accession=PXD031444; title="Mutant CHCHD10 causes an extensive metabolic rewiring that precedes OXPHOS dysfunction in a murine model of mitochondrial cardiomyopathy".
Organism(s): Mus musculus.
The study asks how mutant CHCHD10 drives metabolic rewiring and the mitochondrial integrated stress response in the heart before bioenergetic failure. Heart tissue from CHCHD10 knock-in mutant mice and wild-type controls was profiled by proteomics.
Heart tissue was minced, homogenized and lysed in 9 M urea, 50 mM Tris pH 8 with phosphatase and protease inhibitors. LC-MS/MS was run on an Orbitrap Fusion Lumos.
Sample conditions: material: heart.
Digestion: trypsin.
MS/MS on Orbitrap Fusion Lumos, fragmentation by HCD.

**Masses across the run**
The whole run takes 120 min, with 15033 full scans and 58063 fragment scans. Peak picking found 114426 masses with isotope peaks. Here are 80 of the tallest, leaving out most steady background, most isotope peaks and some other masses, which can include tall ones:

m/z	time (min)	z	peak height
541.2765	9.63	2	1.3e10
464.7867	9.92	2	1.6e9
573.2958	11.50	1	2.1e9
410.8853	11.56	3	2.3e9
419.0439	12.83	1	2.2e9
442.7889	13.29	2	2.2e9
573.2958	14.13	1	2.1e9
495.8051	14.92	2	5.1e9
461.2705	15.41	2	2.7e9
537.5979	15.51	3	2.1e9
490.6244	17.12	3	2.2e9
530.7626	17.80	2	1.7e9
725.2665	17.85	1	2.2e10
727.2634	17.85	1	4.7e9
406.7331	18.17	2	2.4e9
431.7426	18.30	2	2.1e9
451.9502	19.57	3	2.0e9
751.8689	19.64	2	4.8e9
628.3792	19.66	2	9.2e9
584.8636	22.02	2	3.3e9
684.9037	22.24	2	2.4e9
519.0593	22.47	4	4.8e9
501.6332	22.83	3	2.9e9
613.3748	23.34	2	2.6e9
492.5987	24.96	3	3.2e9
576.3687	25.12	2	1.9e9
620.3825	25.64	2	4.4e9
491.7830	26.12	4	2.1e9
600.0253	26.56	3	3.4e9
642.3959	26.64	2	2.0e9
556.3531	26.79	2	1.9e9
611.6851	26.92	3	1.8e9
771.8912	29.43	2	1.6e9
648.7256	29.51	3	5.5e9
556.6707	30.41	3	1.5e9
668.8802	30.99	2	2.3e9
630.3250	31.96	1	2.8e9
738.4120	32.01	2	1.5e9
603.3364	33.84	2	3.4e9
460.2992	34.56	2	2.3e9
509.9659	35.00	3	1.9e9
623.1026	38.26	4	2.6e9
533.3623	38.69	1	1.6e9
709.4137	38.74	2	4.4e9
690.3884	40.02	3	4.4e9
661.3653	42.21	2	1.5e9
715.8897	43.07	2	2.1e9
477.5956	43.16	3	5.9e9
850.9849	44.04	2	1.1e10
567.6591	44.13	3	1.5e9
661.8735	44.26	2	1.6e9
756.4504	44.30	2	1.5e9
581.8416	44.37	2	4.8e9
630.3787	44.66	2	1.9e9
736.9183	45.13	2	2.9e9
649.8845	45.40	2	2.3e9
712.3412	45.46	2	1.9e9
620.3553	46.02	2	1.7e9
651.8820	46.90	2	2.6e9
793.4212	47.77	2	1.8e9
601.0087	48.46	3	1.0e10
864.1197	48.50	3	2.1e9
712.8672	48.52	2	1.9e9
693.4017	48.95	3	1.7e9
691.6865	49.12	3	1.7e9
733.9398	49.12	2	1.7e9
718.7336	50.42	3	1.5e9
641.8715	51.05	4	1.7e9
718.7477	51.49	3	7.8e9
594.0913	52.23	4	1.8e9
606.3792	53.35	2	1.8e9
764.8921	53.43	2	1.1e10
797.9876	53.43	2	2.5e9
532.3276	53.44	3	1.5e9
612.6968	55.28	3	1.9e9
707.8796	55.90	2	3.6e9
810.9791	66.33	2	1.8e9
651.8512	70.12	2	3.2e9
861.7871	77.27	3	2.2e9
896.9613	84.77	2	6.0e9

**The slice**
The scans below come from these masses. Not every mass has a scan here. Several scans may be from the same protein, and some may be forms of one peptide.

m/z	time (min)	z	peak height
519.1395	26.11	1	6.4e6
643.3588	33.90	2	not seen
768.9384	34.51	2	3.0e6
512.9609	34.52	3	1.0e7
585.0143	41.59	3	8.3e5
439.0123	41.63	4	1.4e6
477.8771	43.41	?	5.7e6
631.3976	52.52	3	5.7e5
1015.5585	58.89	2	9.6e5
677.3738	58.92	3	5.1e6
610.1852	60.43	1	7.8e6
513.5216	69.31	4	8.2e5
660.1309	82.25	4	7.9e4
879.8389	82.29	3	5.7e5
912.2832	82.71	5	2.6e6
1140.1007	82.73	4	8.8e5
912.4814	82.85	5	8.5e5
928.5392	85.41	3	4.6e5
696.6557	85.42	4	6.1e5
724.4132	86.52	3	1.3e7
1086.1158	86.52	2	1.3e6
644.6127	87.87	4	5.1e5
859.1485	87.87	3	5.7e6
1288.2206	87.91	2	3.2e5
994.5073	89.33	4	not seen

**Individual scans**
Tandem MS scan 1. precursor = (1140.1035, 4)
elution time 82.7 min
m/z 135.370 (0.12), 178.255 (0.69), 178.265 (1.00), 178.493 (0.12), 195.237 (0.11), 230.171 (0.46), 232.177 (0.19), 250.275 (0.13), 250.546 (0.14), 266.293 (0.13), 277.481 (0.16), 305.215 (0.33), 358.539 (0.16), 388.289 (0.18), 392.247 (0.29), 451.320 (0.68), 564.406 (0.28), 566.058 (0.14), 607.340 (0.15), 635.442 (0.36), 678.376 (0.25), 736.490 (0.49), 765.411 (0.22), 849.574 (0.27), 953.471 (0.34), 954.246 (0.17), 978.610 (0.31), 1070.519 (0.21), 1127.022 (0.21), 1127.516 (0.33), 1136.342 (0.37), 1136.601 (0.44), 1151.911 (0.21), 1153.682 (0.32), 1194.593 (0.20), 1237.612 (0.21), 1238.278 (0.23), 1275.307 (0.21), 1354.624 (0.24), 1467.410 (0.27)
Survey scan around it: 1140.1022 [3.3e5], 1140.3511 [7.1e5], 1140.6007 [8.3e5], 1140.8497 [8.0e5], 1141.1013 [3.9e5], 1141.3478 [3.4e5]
Fragment annotation: y1 +K[TMTpro] (451.320) | y2 +L (564.406) | y3 +A (635.442) | y4 +T (736.490) | y5 +L (849.574) | y6 +E (978.610) | b1 +[TMTpro]-S (392.247) | b3 +SQ (607.340) | b4 +A (678.376) | b5 +S (765.411) | b7 +GM (953.471) | b19^2+ (1127.022) | cleaved tag (305.215) | b19^2+ 13C (1127.516)
Leading candidate: [TMTpro]-SSQASGMSEQASATC[Carbamidomethyl]PPRDPEQVAELK[TMTpro]QELTALK[TMTpro] (prob. 0.90)
Source protein: General vesicular transport factor p115 (Uso1, Q9Z1Z0)

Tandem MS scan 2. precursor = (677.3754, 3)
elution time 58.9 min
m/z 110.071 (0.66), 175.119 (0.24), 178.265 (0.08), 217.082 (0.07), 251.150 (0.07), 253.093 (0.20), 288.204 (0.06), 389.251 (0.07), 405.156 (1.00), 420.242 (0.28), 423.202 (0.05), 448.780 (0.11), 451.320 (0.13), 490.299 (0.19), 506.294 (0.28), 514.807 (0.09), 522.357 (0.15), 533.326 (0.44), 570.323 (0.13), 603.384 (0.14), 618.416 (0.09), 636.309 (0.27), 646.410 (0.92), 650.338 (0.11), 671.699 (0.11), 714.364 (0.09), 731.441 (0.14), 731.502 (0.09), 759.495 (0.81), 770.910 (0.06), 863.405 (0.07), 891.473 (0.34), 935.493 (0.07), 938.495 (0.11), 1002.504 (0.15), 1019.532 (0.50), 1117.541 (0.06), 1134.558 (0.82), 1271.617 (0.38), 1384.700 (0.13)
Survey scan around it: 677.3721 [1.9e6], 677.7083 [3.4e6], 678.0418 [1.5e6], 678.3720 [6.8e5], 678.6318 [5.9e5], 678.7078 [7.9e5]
Fragment annotation: y1 +R (175.119) | y2 +L (288.204) | y3 +T (389.251) | y4 +T (490.299) | y5 +I (603.384) | y6 +Q (731.441) | y7 +C[Carbamidomethyl] (891.473) | y8 +Q (1019.532) | y9 +D (1134.558) | y10 +H (1271.617) | y10^2+ (636.309) | y11 +L (1384.700) | b1 +[TMTpro]-D (420.242) | b2 +L (533.326) | b3 +L (646.410) | b4 +L (759.495) | b5^2+ +H (448.780) | b6^2+ +D (506.294) | b7^2+ +Q (570.323) | b8^2+ +C[Carbamidomethyl] (650.338) | b9^2+ +Q (714.364) | b10^2+ +I (770.910) | y8-NH3 (1002.504) | y9-NH3 (1117.541) | a3 (618.416) | a4 (731.502) | prec-NH3^3+ (671.699) | int. LH (251.150) | int. HD (253.093) | Imm-H (110.071)
Leading candidate: [TMTpro]-DLLLHDQC[Carbamidomethyl]QITTLR (prob. 0.99)
Source protein: NLR family member X1 (Nlrx1, Q3TL44)

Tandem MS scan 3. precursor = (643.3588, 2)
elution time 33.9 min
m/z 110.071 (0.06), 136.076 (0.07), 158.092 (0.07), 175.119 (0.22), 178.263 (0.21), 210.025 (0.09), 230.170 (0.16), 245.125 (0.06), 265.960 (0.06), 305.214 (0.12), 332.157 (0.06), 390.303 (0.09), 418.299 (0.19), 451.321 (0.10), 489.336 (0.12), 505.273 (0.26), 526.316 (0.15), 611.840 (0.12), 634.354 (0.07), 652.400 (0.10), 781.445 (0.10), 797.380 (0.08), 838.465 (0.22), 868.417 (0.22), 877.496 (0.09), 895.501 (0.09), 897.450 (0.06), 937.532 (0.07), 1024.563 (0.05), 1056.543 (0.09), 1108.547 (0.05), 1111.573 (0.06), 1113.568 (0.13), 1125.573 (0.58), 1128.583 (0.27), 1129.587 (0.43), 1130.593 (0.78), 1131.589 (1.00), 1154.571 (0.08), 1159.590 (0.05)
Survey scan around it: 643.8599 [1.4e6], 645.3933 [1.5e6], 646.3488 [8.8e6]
Fragment annotation: y1 +R (175.119) | y5 (505.273) | y7 +YE (797.380) | y8 +A (868.417) | b1 +[TMTpro]-L (418.299) | b2 +A (489.336) | b3 +Y (652.400) | b4 +E (781.445) | b5 +G (838.465) | b6 +V (937.532) | b7 +S (1024.563) | y1-NH3 (158.092) | y2-NH3 (245.125) | y3-NH3 (332.157) | a1 (390.303) | prec-H2O^2+ (634.354) | Imm-Y (136.076) | cleaved tag (305.214)
Leading candidate: [TMTpro]-LAYEGVSSR (prob. 0.99)
Source protein: NLR family member X1 (Nlrx1, Q3TL44)

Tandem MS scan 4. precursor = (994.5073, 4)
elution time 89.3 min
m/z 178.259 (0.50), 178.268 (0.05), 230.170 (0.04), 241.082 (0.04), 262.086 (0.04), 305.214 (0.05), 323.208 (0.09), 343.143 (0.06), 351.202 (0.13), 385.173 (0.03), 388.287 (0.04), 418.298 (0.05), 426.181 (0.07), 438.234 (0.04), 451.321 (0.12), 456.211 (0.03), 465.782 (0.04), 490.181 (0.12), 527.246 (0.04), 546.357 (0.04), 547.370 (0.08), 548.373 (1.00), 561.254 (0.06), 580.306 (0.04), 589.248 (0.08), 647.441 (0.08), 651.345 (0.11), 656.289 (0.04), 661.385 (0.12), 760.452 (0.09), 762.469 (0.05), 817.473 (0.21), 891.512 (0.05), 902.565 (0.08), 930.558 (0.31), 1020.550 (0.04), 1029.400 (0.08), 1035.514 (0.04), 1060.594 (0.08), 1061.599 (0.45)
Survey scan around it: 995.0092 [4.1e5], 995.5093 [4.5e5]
Fragment annotation: y1 +K[TMTpro] (451.321) | y2 +P (548.373) | y3 +V (647.441) | y4 +D (762.469) | y5 +E (891.512) | y6 +E (1020.550) | b1 +[TMTpro]-I (418.298) | b2 +Q (546.357) | b3 +D (661.385) | b4 +V (760.452) | b5 +G (817.473) | b6 +L (930.558) | b7 +M (1061.599) | a6 (902.565) | int. GGM[Oxidation] (262.086) | int. PMGG (343.143) | int. VPGP (351.202) | int. PASE (385.173) | int. PGPVS (438.234) | int. PASEA (456.211) | int. PMGGM[Oxidation] (490.181) | int. PASEAA (527.246) | int. PMGGM[Oxidation]V (589.248) | cleaved tag (305.214)
Leading candidate: [TMTpro]-IQDVGLMPMGGM[Oxidation]VPGPVSAAAPASEAAEEEDVPK[TMTpro] (prob. 0.50); alternatively [TMTpro]-IQDVGLMPM[Oxidation]GGMVPGPVSAAAPASEAAEEEDVPK[TMTpro] (prob. 0.40)
Source protein: Large ribosomal subunit protein bL12m (Mrpl12, Q9DB15)

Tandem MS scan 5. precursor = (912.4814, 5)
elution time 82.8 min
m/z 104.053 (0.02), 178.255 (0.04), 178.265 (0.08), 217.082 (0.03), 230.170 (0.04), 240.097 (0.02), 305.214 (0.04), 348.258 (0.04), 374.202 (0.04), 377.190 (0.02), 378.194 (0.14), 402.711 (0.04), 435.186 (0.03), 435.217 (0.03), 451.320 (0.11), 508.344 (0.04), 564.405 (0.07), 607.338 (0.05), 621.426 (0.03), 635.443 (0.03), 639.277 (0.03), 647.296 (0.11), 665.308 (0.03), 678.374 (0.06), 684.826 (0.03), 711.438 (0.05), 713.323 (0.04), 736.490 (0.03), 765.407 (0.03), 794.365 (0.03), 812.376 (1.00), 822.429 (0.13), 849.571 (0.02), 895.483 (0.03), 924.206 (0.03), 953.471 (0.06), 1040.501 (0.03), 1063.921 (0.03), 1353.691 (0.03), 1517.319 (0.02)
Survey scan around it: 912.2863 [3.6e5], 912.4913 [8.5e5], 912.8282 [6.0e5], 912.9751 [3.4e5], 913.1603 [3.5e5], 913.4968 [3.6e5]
Fragment annotation: y1 +K[TMTpro] (451.320) | y2 +L (564.405) | y3 +A (635.443) | y4 +T (736.490) | y5 +L (849.571) | y19^3+ (924.206) | y23^3+ (1063.921) | b3 +[TMTpro]-SSQ (607.338) | b4 +A (678.374) | b5 +S (765.407) | b6 +G (822.429) | b7 +M (953.471) | b8 +S (1040.501) | Imm-M (104.053) | cleaved tag (305.214)
Leading candidate: [TMTpro]-SSQASGMSEQASATC[Carbamidomethyl]PPRDPEQVAELK[TMTpro]QELTALK[TMTpro] at M+1 (prob. 0.80)
Source protein: General vesicular transport factor p115 (Uso1, Q9Z1Z0), if the peptide is right

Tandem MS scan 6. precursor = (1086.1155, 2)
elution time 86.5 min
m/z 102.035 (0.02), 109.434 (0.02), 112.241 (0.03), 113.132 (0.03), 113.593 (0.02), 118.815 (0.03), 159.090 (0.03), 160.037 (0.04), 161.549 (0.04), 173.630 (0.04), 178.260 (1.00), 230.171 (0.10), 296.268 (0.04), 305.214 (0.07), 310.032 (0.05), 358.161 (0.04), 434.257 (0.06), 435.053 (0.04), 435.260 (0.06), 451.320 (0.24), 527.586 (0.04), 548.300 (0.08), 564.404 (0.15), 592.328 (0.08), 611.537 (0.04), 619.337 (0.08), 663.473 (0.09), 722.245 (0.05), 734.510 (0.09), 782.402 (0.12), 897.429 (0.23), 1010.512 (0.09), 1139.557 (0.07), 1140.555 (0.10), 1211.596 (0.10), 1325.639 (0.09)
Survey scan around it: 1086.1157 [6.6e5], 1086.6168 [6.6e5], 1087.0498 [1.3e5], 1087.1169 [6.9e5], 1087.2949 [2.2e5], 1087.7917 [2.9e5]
Fragment annotation: y1 +K[TMTpro] (451.320) | y2 +L (564.404) | y3 +V (663.473) | y4 +A (734.510) | b1 +[TMTpro]-E (434.257) | b2 +N (548.300) | b3 +A (619.337) | b4 +Y (782.402) | b5 +D (897.429) | b6 +L (1010.512) | b7 +E (1139.557) | int. DLE (358.161) | cleaved tag (305.214) | b7 13C (1140.555)
Leading candidate: [TMTpro]-ENAYDLEANLAVLK[TMTpro] (prob. 0.99)
Source protein: Eukaryotic translation initiation factor 3 subunit K (Eif3k, Q9DBZ5)

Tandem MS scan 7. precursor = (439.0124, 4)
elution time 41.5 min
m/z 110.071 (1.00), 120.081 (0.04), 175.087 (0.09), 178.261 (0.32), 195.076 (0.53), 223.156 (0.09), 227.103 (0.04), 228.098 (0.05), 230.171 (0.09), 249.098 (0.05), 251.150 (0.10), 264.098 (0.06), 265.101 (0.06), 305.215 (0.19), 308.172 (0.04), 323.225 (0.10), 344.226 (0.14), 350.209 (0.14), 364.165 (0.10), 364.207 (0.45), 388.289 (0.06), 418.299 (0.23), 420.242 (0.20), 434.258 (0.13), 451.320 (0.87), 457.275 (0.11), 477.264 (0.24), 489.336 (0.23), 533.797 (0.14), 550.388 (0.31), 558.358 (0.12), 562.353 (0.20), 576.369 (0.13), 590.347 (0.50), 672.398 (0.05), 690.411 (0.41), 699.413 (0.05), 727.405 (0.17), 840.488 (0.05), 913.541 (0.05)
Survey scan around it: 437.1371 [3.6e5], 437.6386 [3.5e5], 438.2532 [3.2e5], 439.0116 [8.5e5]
Fragment annotation: y1 +K[TMTpro] (451.320) | y2 +V (550.388) | y3^2+ +H (344.226) | y5 +PE (913.541) | y5^2+ (457.275) | b1 +[TMTpro]-N[Deamidated] (420.242) | b2 +G (477.264) | b3 +L (590.347) | b4 +H (727.405) | b4^2+ (364.207) | b5 +L (840.488) | b7^2+ +PE (533.797) | a3 (562.353) | a4 (699.413) | int. LH-CO (223.156) | int. PE (227.103) | int. LH (251.150) | int. GLH (308.172) | Imm-H (110.071) | cleaved tag (305.215)
Leading candidate: [TMTpro]-N[Deamidated]GLHLPEHVK[TMTpro] (prob. 0.99)
Source protein: Neurolysin, mitochondrial (Nln, Q91YP2)

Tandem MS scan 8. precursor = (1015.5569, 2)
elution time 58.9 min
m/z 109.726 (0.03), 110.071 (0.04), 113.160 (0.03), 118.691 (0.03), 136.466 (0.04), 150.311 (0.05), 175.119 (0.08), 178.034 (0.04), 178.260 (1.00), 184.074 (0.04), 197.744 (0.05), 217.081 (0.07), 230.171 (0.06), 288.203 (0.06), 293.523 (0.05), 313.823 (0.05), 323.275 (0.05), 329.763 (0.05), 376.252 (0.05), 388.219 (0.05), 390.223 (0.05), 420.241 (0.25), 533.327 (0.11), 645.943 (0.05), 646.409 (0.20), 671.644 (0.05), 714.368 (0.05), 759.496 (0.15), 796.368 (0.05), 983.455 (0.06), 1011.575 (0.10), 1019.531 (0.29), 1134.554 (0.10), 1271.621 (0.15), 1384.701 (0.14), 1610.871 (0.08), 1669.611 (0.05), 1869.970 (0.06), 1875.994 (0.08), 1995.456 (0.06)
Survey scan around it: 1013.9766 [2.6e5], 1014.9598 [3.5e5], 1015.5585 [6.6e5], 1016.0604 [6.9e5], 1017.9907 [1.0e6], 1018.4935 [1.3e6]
Same neutral mass as scan 2, in a different charge state and at about the same time. The peaks in common include that scan's b4, b9^2+, y1, y2, y8, y9, y10 and y11.
Fragment annotation: y1 +R (175.119) | y2 +L (288.203) | y8 (1019.531) | y9 +D (1134.554) | y10 +H (1271.621) | y11 +L (1384.701) | y13 +LL (1610.871) | b1 +[TMTpro]-D (420.241) | b2 +L (533.327) | b3 +L (646.409) | b4 +L (759.496) | b6 +HD (1011.575) | b9^2+ +QC[Carbamidomethyl]Q (714.368) | Imm-H (110.071)
Leading candidate: [TMTpro]-DLLLHDQC[Carbamidomethyl]QITTLR (prob. 0.99)
Source protein: NLR family member X1 (Nlrx1, Q3TL44)

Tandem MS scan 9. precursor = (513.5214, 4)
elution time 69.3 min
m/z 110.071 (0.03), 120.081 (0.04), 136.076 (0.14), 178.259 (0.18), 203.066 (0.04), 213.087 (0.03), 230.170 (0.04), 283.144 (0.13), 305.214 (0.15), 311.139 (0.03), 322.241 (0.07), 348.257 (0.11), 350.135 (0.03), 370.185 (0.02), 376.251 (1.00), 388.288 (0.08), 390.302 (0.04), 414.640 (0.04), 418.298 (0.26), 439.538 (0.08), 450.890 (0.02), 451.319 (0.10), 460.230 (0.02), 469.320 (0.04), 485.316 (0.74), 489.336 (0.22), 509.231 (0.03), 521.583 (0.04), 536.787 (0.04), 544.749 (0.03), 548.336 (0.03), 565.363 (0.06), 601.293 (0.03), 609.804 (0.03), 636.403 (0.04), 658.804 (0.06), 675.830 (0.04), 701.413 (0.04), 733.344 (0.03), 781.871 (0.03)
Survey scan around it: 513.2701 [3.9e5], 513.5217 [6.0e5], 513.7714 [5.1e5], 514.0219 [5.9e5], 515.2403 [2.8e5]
Fragment annotation: y1 +K[TMTpro] (451.319) | y2 +N (565.363) | y3 +A (636.403) | y9^2+ (675.830) | y10^2+ +D (733.344) | y11^2+ +P (781.871) | b1 +[TMTpro]-L (418.298) | b2 +A (489.336) | b4 +PD (701.413) | y2-NH3 (548.336) | a1 (390.302) | Imm-Y (136.076) | cleaved tag (305.214)
Leading candidate: [TMTpro]-LAPDYDALDVANK[TMTpro] and a calcium ion in place of two protons (+37.947 Da), position not fixed by the fragments (prob. 0.90)
Source protein: Large ribosomal subunit protein uL23 (Rpl23a, P62751)

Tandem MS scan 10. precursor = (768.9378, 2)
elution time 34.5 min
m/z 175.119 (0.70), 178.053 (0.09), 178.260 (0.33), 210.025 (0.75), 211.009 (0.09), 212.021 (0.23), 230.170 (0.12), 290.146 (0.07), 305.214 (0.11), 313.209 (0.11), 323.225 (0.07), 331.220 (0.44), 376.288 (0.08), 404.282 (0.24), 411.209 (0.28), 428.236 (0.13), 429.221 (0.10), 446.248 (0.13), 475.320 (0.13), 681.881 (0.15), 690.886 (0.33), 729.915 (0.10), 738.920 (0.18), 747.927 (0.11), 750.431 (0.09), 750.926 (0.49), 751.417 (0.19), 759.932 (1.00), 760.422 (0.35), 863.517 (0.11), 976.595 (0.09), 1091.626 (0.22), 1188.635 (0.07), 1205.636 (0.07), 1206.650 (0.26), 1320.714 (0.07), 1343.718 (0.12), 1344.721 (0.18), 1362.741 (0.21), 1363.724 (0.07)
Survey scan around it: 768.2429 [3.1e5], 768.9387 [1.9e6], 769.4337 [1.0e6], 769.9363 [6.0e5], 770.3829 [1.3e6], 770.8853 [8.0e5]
Fragment annotation: y1 +R (175.119) | y2 +R (331.220) | y3 +D (446.248) | b1 +[TMTpro]-V (404.282) | b2 +A (475.320) | b5 +SST (750.431) | b6 +L (863.517) | b7 +L (976.595) | b8 +D (1091.626) | b9 +D (1206.650) | b10 +R (1362.741) | b10^2+ (681.881) | y2-H2O (313.209) | y3-H2O (428.236) | y3-NH3 (429.221) | b9-H2O (1188.635) | a1 (376.288) | prec-H2O^2+ (759.932) | prec-NH3^2+ (760.422) | cleaved tag (305.214)
Leading candidate: [TMTpro]-VASSTLLDDRR (prob. 0.99)
Source protein: General vesicular transport factor p115 (Uso1, Q9Z1Z0)

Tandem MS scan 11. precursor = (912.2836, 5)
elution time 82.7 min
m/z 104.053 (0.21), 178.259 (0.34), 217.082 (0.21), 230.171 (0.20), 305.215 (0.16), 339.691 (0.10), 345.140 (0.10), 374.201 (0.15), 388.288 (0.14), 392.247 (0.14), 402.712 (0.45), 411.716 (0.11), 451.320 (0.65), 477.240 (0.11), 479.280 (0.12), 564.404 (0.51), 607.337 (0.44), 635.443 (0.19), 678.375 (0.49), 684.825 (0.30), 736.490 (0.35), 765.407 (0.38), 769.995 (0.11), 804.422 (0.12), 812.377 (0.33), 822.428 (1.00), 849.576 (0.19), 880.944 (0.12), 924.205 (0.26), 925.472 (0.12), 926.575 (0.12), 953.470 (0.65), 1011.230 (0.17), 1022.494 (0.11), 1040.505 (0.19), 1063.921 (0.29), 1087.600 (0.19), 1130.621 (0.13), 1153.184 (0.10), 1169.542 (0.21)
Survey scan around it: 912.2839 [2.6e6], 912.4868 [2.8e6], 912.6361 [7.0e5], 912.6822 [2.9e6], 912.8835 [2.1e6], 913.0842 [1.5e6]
The same neutral mass as scan 1, at another charge and at about the same time. Recurring here: scan 1's b4, b5, b7, y1, y2, y3, y4 and y5.
Fragment annotation: y1 +K[TMTpro] (451.320) | y2 +L (564.404) | y3 +A (635.443) | y4 +T (736.490) | y5 +L (849.576) | y8^2+ +K[TMTpro]QE (769.995) | y11^2+ +AEL (926.575) | y15^2+ (1153.184) | y19^3+ (924.205) | y21^3+ +TC[Carbamidomethyl] (1011.230) | y23^3+ +SA (1063.921) | y24^3+ +A (1087.600) | b1 +[TMTpro]-S (392.247) | b2 +S (479.280) | b3 +Q (607.337) | b4 +A (678.375) | b5 +S (765.407) | b6 +G (822.428) | b7 +M (953.470) | b8 +S (1040.505) | b9 +E (1169.542) | b6-H2O (804.422) | b8-H2O (1022.494) | a7 (925.472) | int. SE (217.082) | int. SEQ (345.140) | Imm-M (104.053) | cleaved tag (305.215)
Leading candidate: [TMTpro]-SSQASGMSEQASATC[Carbamidomethyl]PPRDPEQVAELK[TMTpro]QELTALK[TMTpro] (prob. 0.99)
Source protein: General vesicular transport factor p115 (Uso1, Q9Z1Z0)

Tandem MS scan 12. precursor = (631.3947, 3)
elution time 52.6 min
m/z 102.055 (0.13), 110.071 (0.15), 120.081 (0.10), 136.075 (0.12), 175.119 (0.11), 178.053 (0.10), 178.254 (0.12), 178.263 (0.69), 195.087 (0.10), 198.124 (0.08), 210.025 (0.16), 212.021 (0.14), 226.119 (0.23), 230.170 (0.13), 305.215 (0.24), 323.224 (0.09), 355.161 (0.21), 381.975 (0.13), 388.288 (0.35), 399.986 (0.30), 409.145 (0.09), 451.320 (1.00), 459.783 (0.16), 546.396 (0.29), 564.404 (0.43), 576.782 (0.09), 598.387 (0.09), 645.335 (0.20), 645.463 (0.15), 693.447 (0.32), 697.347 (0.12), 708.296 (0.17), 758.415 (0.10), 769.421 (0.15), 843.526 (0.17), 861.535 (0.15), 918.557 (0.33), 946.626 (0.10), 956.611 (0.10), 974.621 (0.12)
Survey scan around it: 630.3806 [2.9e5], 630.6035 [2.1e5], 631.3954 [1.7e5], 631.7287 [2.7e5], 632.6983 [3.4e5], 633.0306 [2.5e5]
Fragment annotation: y1 +K[TMTpro] (451.320) | y2 +I (564.404) | y3 +E (693.447) | y5 +PQ (918.557) | y5^2+ (459.783) | b2 +K[TMTpro]L (546.396) | b3 +V (645.463) | b5 +ES (861.535) | b6 +L (974.621) | b5-H2O (843.526) | b6-H2O (956.611) | a6 (946.626) | int. PQ-CO (198.124) | int. PQ (226.119) | int. PQE (355.161) | Imm-E (102.055) | cleaved tag (305.215)
Leading candidate: K[TMTpro]LVESLPQEIK[TMTpro] (prob. 0.90)
Source protein: Large ribosomal subunit protein bL12m (Mrpl12, Q9DB15)

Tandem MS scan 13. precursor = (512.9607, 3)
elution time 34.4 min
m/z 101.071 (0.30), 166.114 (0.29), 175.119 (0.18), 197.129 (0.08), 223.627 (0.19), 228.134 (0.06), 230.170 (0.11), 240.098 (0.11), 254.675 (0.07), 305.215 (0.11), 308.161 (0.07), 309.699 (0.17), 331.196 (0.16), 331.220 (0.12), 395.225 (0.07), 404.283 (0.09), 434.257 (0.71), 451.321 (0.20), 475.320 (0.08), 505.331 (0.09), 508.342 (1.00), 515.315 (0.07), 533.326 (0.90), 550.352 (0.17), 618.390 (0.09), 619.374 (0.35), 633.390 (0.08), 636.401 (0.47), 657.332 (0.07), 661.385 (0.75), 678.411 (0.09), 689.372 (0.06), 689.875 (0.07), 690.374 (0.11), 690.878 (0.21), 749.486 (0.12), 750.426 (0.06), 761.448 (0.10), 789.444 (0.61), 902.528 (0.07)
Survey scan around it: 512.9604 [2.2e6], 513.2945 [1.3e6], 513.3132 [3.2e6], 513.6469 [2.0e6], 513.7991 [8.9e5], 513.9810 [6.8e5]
Same neutral mass as scan 10, in a different charge state and at about the same time. Shared peaks include that scan's b1, b2, b5, y1 and y2.
Fragment annotation: y1 +R (175.119) | y2 +R (331.220) | y2^2+ (166.114) | y3^2+ +D (223.627) | b1 +[TMTpro]-V (404.283) | b2 +A (475.320) | b5 +SST (750.426) | y5-NH3 (657.332) | cleaved tag (305.215)
Leading candidate: [TMTpro]-VASSTLLDDRR (prob. 0.90)
Source protein: General vesicular transport factor p115 (Uso1, Q9Z1Z0)
Likely co-fragmented peptide: [TMTpro]-EVQQLQGK[TMTpro] (3+, m/z 513.31): y1 (451.321) | y2 (508.342) | b2 (533.326) | y3 (636.401) | b3 (661.385) | y4 (749.486) | b4 (789.444) | b5 (902.528)

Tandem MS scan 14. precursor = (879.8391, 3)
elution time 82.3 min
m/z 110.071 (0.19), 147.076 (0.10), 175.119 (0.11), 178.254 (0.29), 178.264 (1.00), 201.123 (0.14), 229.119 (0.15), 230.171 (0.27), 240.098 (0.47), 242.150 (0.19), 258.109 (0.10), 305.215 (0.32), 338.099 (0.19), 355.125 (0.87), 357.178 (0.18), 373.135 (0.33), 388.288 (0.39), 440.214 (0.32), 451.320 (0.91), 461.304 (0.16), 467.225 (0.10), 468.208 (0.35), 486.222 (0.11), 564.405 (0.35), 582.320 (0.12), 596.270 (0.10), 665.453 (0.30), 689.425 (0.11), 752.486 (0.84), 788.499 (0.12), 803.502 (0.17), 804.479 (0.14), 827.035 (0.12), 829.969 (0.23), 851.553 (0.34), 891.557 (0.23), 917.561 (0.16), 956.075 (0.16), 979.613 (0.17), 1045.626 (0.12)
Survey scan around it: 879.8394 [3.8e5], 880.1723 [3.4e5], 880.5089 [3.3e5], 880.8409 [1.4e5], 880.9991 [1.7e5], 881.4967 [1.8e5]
Fragment annotation: y1 +K[TMTpro] (451.320) | y2 +L (564.405) | y3 +T (665.453) | y4 +S (752.486) | y5 +V (851.553) | y6 +Q (979.613) | y9^2+ +LK[TMTpro]Q (827.035) | y10^2+ +E (891.557) | y11^2+ +E (956.075) | b2 +EQ (258.109) | b3 +D (373.135) | b4 +L (486.222) | b2-H2O (240.098) | b3-H2O (355.125) | b4-H2O (468.208) | b5-H2O (596.270) | int. DL-CO (201.123) | int. DL (229.119) | int. LQ (242.150) | int. QDL (357.178) | int. K[TMTpro]QQ (689.425) | int. K[TMTpro]QQV (788.499) | int. ELK[TMTpro]Q (803.502) | int. EELK[TMTpro] (804.479) | cleaved tag (305.215)
Leading candidate: EQDLQLEELK[TMTpro]QQVSTLK[TMTpro] (prob. 0.99)
Source protein: General vesicular transport factor p115 (Uso1, Q9Z1Z0)

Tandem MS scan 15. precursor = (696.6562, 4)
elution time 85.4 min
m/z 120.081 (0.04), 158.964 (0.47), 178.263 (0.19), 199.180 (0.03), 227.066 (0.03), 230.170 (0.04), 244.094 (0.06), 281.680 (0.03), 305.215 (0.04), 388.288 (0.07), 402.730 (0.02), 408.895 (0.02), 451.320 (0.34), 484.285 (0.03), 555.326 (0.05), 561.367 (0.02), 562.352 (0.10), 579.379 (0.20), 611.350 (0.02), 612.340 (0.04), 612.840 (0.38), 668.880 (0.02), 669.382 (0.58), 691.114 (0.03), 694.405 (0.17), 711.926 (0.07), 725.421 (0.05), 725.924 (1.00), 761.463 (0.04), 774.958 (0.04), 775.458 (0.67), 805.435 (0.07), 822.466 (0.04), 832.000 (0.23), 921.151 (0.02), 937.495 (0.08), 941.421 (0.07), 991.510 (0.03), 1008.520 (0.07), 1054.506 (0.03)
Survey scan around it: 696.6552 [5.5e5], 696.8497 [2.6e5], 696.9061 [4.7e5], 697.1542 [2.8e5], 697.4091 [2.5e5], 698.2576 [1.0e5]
Fragment annotation: y1 +K[TMTpro] (451.320) | y2 +Q (579.379) | y3 +D (694.405) | y4 +Q (822.466) | y5 +D (937.495) | y6 +A (1008.520) | b4^2+ (555.326) | b5^2+ +D (612.840) | b6^2+ +L (669.382) | b7^2+ +L (725.924) | b8^2+ +V (775.458) | b9^2+ +L (832.000) | y2-H2O (561.367) | y2-NH3 (562.352) | y2-NH3^2+ (281.680) | y4-NH3 (805.435) | y4-H2O^2+ (402.730) | y6-NH3 (991.510) | int. QD (244.094) | cleaved tag (305.215)
Leading candidate: [TMTpro]-K[TMTpro]EQDDLLVLLADQDQK[TMTpro] (prob. 0.99)
Source protein: General vesicular transport factor p115 (Uso1, Q9Z1Z0)

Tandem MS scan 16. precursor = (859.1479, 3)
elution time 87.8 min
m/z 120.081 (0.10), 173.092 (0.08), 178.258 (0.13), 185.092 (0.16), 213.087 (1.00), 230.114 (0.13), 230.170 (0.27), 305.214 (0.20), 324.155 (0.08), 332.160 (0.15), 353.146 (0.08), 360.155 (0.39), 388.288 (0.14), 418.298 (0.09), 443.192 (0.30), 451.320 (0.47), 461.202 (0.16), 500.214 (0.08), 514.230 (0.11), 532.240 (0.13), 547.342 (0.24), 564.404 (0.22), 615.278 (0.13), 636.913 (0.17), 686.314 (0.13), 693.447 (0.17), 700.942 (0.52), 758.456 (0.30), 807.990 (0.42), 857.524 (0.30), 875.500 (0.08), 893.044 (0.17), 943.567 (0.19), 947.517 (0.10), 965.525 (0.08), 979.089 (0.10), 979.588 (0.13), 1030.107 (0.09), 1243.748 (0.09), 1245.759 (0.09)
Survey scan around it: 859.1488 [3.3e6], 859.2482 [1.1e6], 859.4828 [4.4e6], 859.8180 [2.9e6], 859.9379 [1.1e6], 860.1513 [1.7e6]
Fragment annotation: y1 +K[TMTpro] (451.320) | y2 +I (564.404) | y3 +E (693.447) | y5^2+ +FK[TMTpro] (636.913) | y7^2+ +GA (700.942) | y8^2+ +D (758.456) | y9^2+ +V (807.990) | y10^2+ +V (857.524) | y11^2+ +A (893.044) | y12^2+ +T (943.567) | y13^2+ +A (979.089) | b4-H2O (353.146) | b5-H2O (500.214) | int. TA (173.092) | int. PD-CO (185.092) | int. PD (213.087) | int. PDF (360.155) | int. PDFT (461.202) | int. PDFTA (532.240) | Imm-F (120.081) | cleaved tag (305.214) | y13^2+ 13C (979.588)
Leading candidate: SAPDFTATAVVDGAFK[TMTpro]EIK[TMTpro] (prob. 0.99)
Source protein: Peroxiredoxin-2 (Prdx2, Q61171)

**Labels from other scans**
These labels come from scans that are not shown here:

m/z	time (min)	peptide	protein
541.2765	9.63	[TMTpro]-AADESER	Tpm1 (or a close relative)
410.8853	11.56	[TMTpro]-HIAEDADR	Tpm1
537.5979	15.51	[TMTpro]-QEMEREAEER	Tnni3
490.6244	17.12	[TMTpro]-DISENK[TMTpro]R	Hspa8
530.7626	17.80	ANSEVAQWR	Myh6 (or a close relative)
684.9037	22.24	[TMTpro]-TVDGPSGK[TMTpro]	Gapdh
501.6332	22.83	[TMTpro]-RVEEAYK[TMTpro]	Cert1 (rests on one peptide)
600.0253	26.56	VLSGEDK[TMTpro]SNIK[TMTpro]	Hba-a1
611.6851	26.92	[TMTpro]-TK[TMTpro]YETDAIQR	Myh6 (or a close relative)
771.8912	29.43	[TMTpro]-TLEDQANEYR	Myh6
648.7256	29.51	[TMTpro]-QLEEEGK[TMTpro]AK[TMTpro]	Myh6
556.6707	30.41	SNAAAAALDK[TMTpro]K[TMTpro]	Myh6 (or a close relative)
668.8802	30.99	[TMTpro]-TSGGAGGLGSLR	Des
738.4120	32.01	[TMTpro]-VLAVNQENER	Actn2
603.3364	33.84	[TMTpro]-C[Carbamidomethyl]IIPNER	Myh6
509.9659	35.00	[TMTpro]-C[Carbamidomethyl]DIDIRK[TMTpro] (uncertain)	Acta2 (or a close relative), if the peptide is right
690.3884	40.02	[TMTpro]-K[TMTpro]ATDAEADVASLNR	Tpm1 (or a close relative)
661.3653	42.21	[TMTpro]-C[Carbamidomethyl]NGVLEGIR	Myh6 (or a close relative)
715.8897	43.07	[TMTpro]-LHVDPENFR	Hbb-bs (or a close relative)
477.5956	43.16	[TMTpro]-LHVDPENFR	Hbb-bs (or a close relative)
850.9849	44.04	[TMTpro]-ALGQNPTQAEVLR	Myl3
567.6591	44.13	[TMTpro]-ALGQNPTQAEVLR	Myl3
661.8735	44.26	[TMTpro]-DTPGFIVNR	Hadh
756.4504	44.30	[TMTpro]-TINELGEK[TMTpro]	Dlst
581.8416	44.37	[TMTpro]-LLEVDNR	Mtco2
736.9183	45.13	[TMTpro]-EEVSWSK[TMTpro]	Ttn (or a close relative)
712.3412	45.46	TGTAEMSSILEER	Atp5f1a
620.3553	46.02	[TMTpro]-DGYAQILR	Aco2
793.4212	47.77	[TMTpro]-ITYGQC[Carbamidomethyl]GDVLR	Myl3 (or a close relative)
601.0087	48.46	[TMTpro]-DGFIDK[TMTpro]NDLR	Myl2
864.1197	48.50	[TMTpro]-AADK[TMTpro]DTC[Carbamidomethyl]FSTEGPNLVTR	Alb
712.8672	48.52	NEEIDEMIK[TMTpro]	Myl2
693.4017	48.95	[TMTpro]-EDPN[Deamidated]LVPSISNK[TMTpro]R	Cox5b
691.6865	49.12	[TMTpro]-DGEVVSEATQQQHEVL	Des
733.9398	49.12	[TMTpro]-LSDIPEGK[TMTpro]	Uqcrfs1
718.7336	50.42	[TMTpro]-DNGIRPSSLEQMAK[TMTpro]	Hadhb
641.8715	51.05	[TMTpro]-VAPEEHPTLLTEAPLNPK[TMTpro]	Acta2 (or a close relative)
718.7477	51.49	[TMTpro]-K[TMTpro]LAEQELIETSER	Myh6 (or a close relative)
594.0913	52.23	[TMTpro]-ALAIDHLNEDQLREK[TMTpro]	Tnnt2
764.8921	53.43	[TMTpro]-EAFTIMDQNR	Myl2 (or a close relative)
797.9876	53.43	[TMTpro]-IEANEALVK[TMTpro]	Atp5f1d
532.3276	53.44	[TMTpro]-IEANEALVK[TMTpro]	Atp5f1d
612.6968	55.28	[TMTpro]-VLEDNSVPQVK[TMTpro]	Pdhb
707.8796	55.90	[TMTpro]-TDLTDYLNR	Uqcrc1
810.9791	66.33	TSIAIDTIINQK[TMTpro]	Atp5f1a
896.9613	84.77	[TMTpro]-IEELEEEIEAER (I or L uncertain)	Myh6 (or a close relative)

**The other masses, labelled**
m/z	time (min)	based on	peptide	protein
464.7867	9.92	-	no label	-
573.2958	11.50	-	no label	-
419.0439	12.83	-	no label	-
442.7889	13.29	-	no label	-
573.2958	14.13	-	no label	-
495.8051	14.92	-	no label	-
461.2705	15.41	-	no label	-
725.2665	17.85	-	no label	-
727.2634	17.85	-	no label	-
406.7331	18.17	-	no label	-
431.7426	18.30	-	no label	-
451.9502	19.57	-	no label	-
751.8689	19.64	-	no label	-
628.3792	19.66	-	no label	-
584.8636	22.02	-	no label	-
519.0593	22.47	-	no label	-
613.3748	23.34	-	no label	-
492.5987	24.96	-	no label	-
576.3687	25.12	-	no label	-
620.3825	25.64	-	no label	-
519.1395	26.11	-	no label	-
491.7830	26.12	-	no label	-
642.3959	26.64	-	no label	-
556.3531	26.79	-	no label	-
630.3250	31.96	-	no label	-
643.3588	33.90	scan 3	[TMTpro]-LAYEGVSSR	Nlrx1
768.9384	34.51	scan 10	[TMTpro]-VASSTLLDDRR	Uso1
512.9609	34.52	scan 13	[TMTpro]-VASSTLLDDRR	Uso1
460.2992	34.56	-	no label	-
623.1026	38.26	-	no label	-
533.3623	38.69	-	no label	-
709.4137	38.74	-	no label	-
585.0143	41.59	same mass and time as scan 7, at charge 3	[TMTpro]-N[Deamidated]GLHLPEHVK[TMTpro]	Nln
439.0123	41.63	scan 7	[TMTpro]-N[Deamidated]GLHLPEHVK[TMTpro]	Nln
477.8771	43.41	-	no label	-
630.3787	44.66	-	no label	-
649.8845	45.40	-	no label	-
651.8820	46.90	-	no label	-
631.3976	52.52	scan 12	K[TMTpro]LVESLPQEIK[TMTpro]	Mrpl12
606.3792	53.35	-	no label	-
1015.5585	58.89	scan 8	[TMTpro]-DLLLHDQC[Carbamidomethyl]QITTLR	Nlrx1
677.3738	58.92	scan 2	[TMTpro]-DLLLHDQC[Carbamidomethyl]QITTLR	Nlrx1
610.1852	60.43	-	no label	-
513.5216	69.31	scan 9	[TMTpro]-LAPDYDALDVANK[TMTpro], carrying a calcium ion in place of two protons (+37.947 Da) at an undetermined site	Rpl23a
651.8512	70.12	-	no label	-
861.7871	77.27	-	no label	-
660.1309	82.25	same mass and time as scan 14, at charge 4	EQDLQLEELK[TMTpro]QQVSTLK[TMTpro]	Uso1
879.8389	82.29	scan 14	EQDLQLEELK[TMTpro]QQVSTLK[TMTpro]	Uso1
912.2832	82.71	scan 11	[TMTpro]-SSQASGMSEQASATC[Carbamidomethyl]PPRDPEQVAELK[TMTpro]QELTALK[TMTpro]	Uso1
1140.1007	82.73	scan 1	[TMTpro]-SSQASGMSEQASATC[Carbamidomethyl]PPRDPEQVAELK[TMTpro]QELTALK[TMTpro]	Uso1
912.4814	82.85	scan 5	[TMTpro]-SSQASGMSEQASATC[Carbamidomethyl]PPRDPEQVAELK[TMTpro]QELTALK[TMTpro] at M+1 (uncertain)	Uso1, if the peptide is right
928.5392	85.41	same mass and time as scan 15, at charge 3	[TMTpro]-K[TMTpro]EQDDLLVLLADQDQK[TMTpro]	Uso1
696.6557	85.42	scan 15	[TMTpro]-K[TMTpro]EQDDLLVLLADQDQK[TMTpro]	Uso1
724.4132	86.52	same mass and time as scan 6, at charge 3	[TMTpro]-ENAYDLEANLAVLK[TMTpro]	Eif3k
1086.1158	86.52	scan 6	[TMTpro]-ENAYDLEANLAVLK[TMTpro]	Eif3k
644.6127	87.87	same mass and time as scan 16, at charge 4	SAPDFTATAVVDGAFK[TMTpro]EIK[TMTpro]	Prdx2
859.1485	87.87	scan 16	SAPDFTATAVVDGAFK[TMTpro]EIK[TMTpro]	Prdx2
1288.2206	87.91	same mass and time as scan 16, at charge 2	SAPDFTATAVVDGAFK[TMTpro]EIK[TMTpro]	Prdx2
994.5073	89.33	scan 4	[TMTpro]-IQDVGLMPMGGM[Oxidation]VPGPVSAAAPASEAAEEEDVPK[TMTpro] (site uncertain)	Mrpl12

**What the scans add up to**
- Scans 1, 10, 11, 13, 14 and 15: 4 peptides of General vesicular transport factor p115 (Uso1, Q9Z1Z0). These scans cover residues 30-40, 661-677, 765-798 and 904-919 of its 959 residues. Scan 5 may belong here too.
- Scans 2, 3 and 8: 2 peptides of NLR family member X1 (Nlrx1, Q3TL44). These scans cover residues 432-440 and 772-785 of its 975 residues.
- Scans 4 and 12: 2 peptides of Large ribosomal subunit protein bL12m (Mrpl12, Q9DB15). These scans cover residues 93-126 and 166-176 of its 201 residues.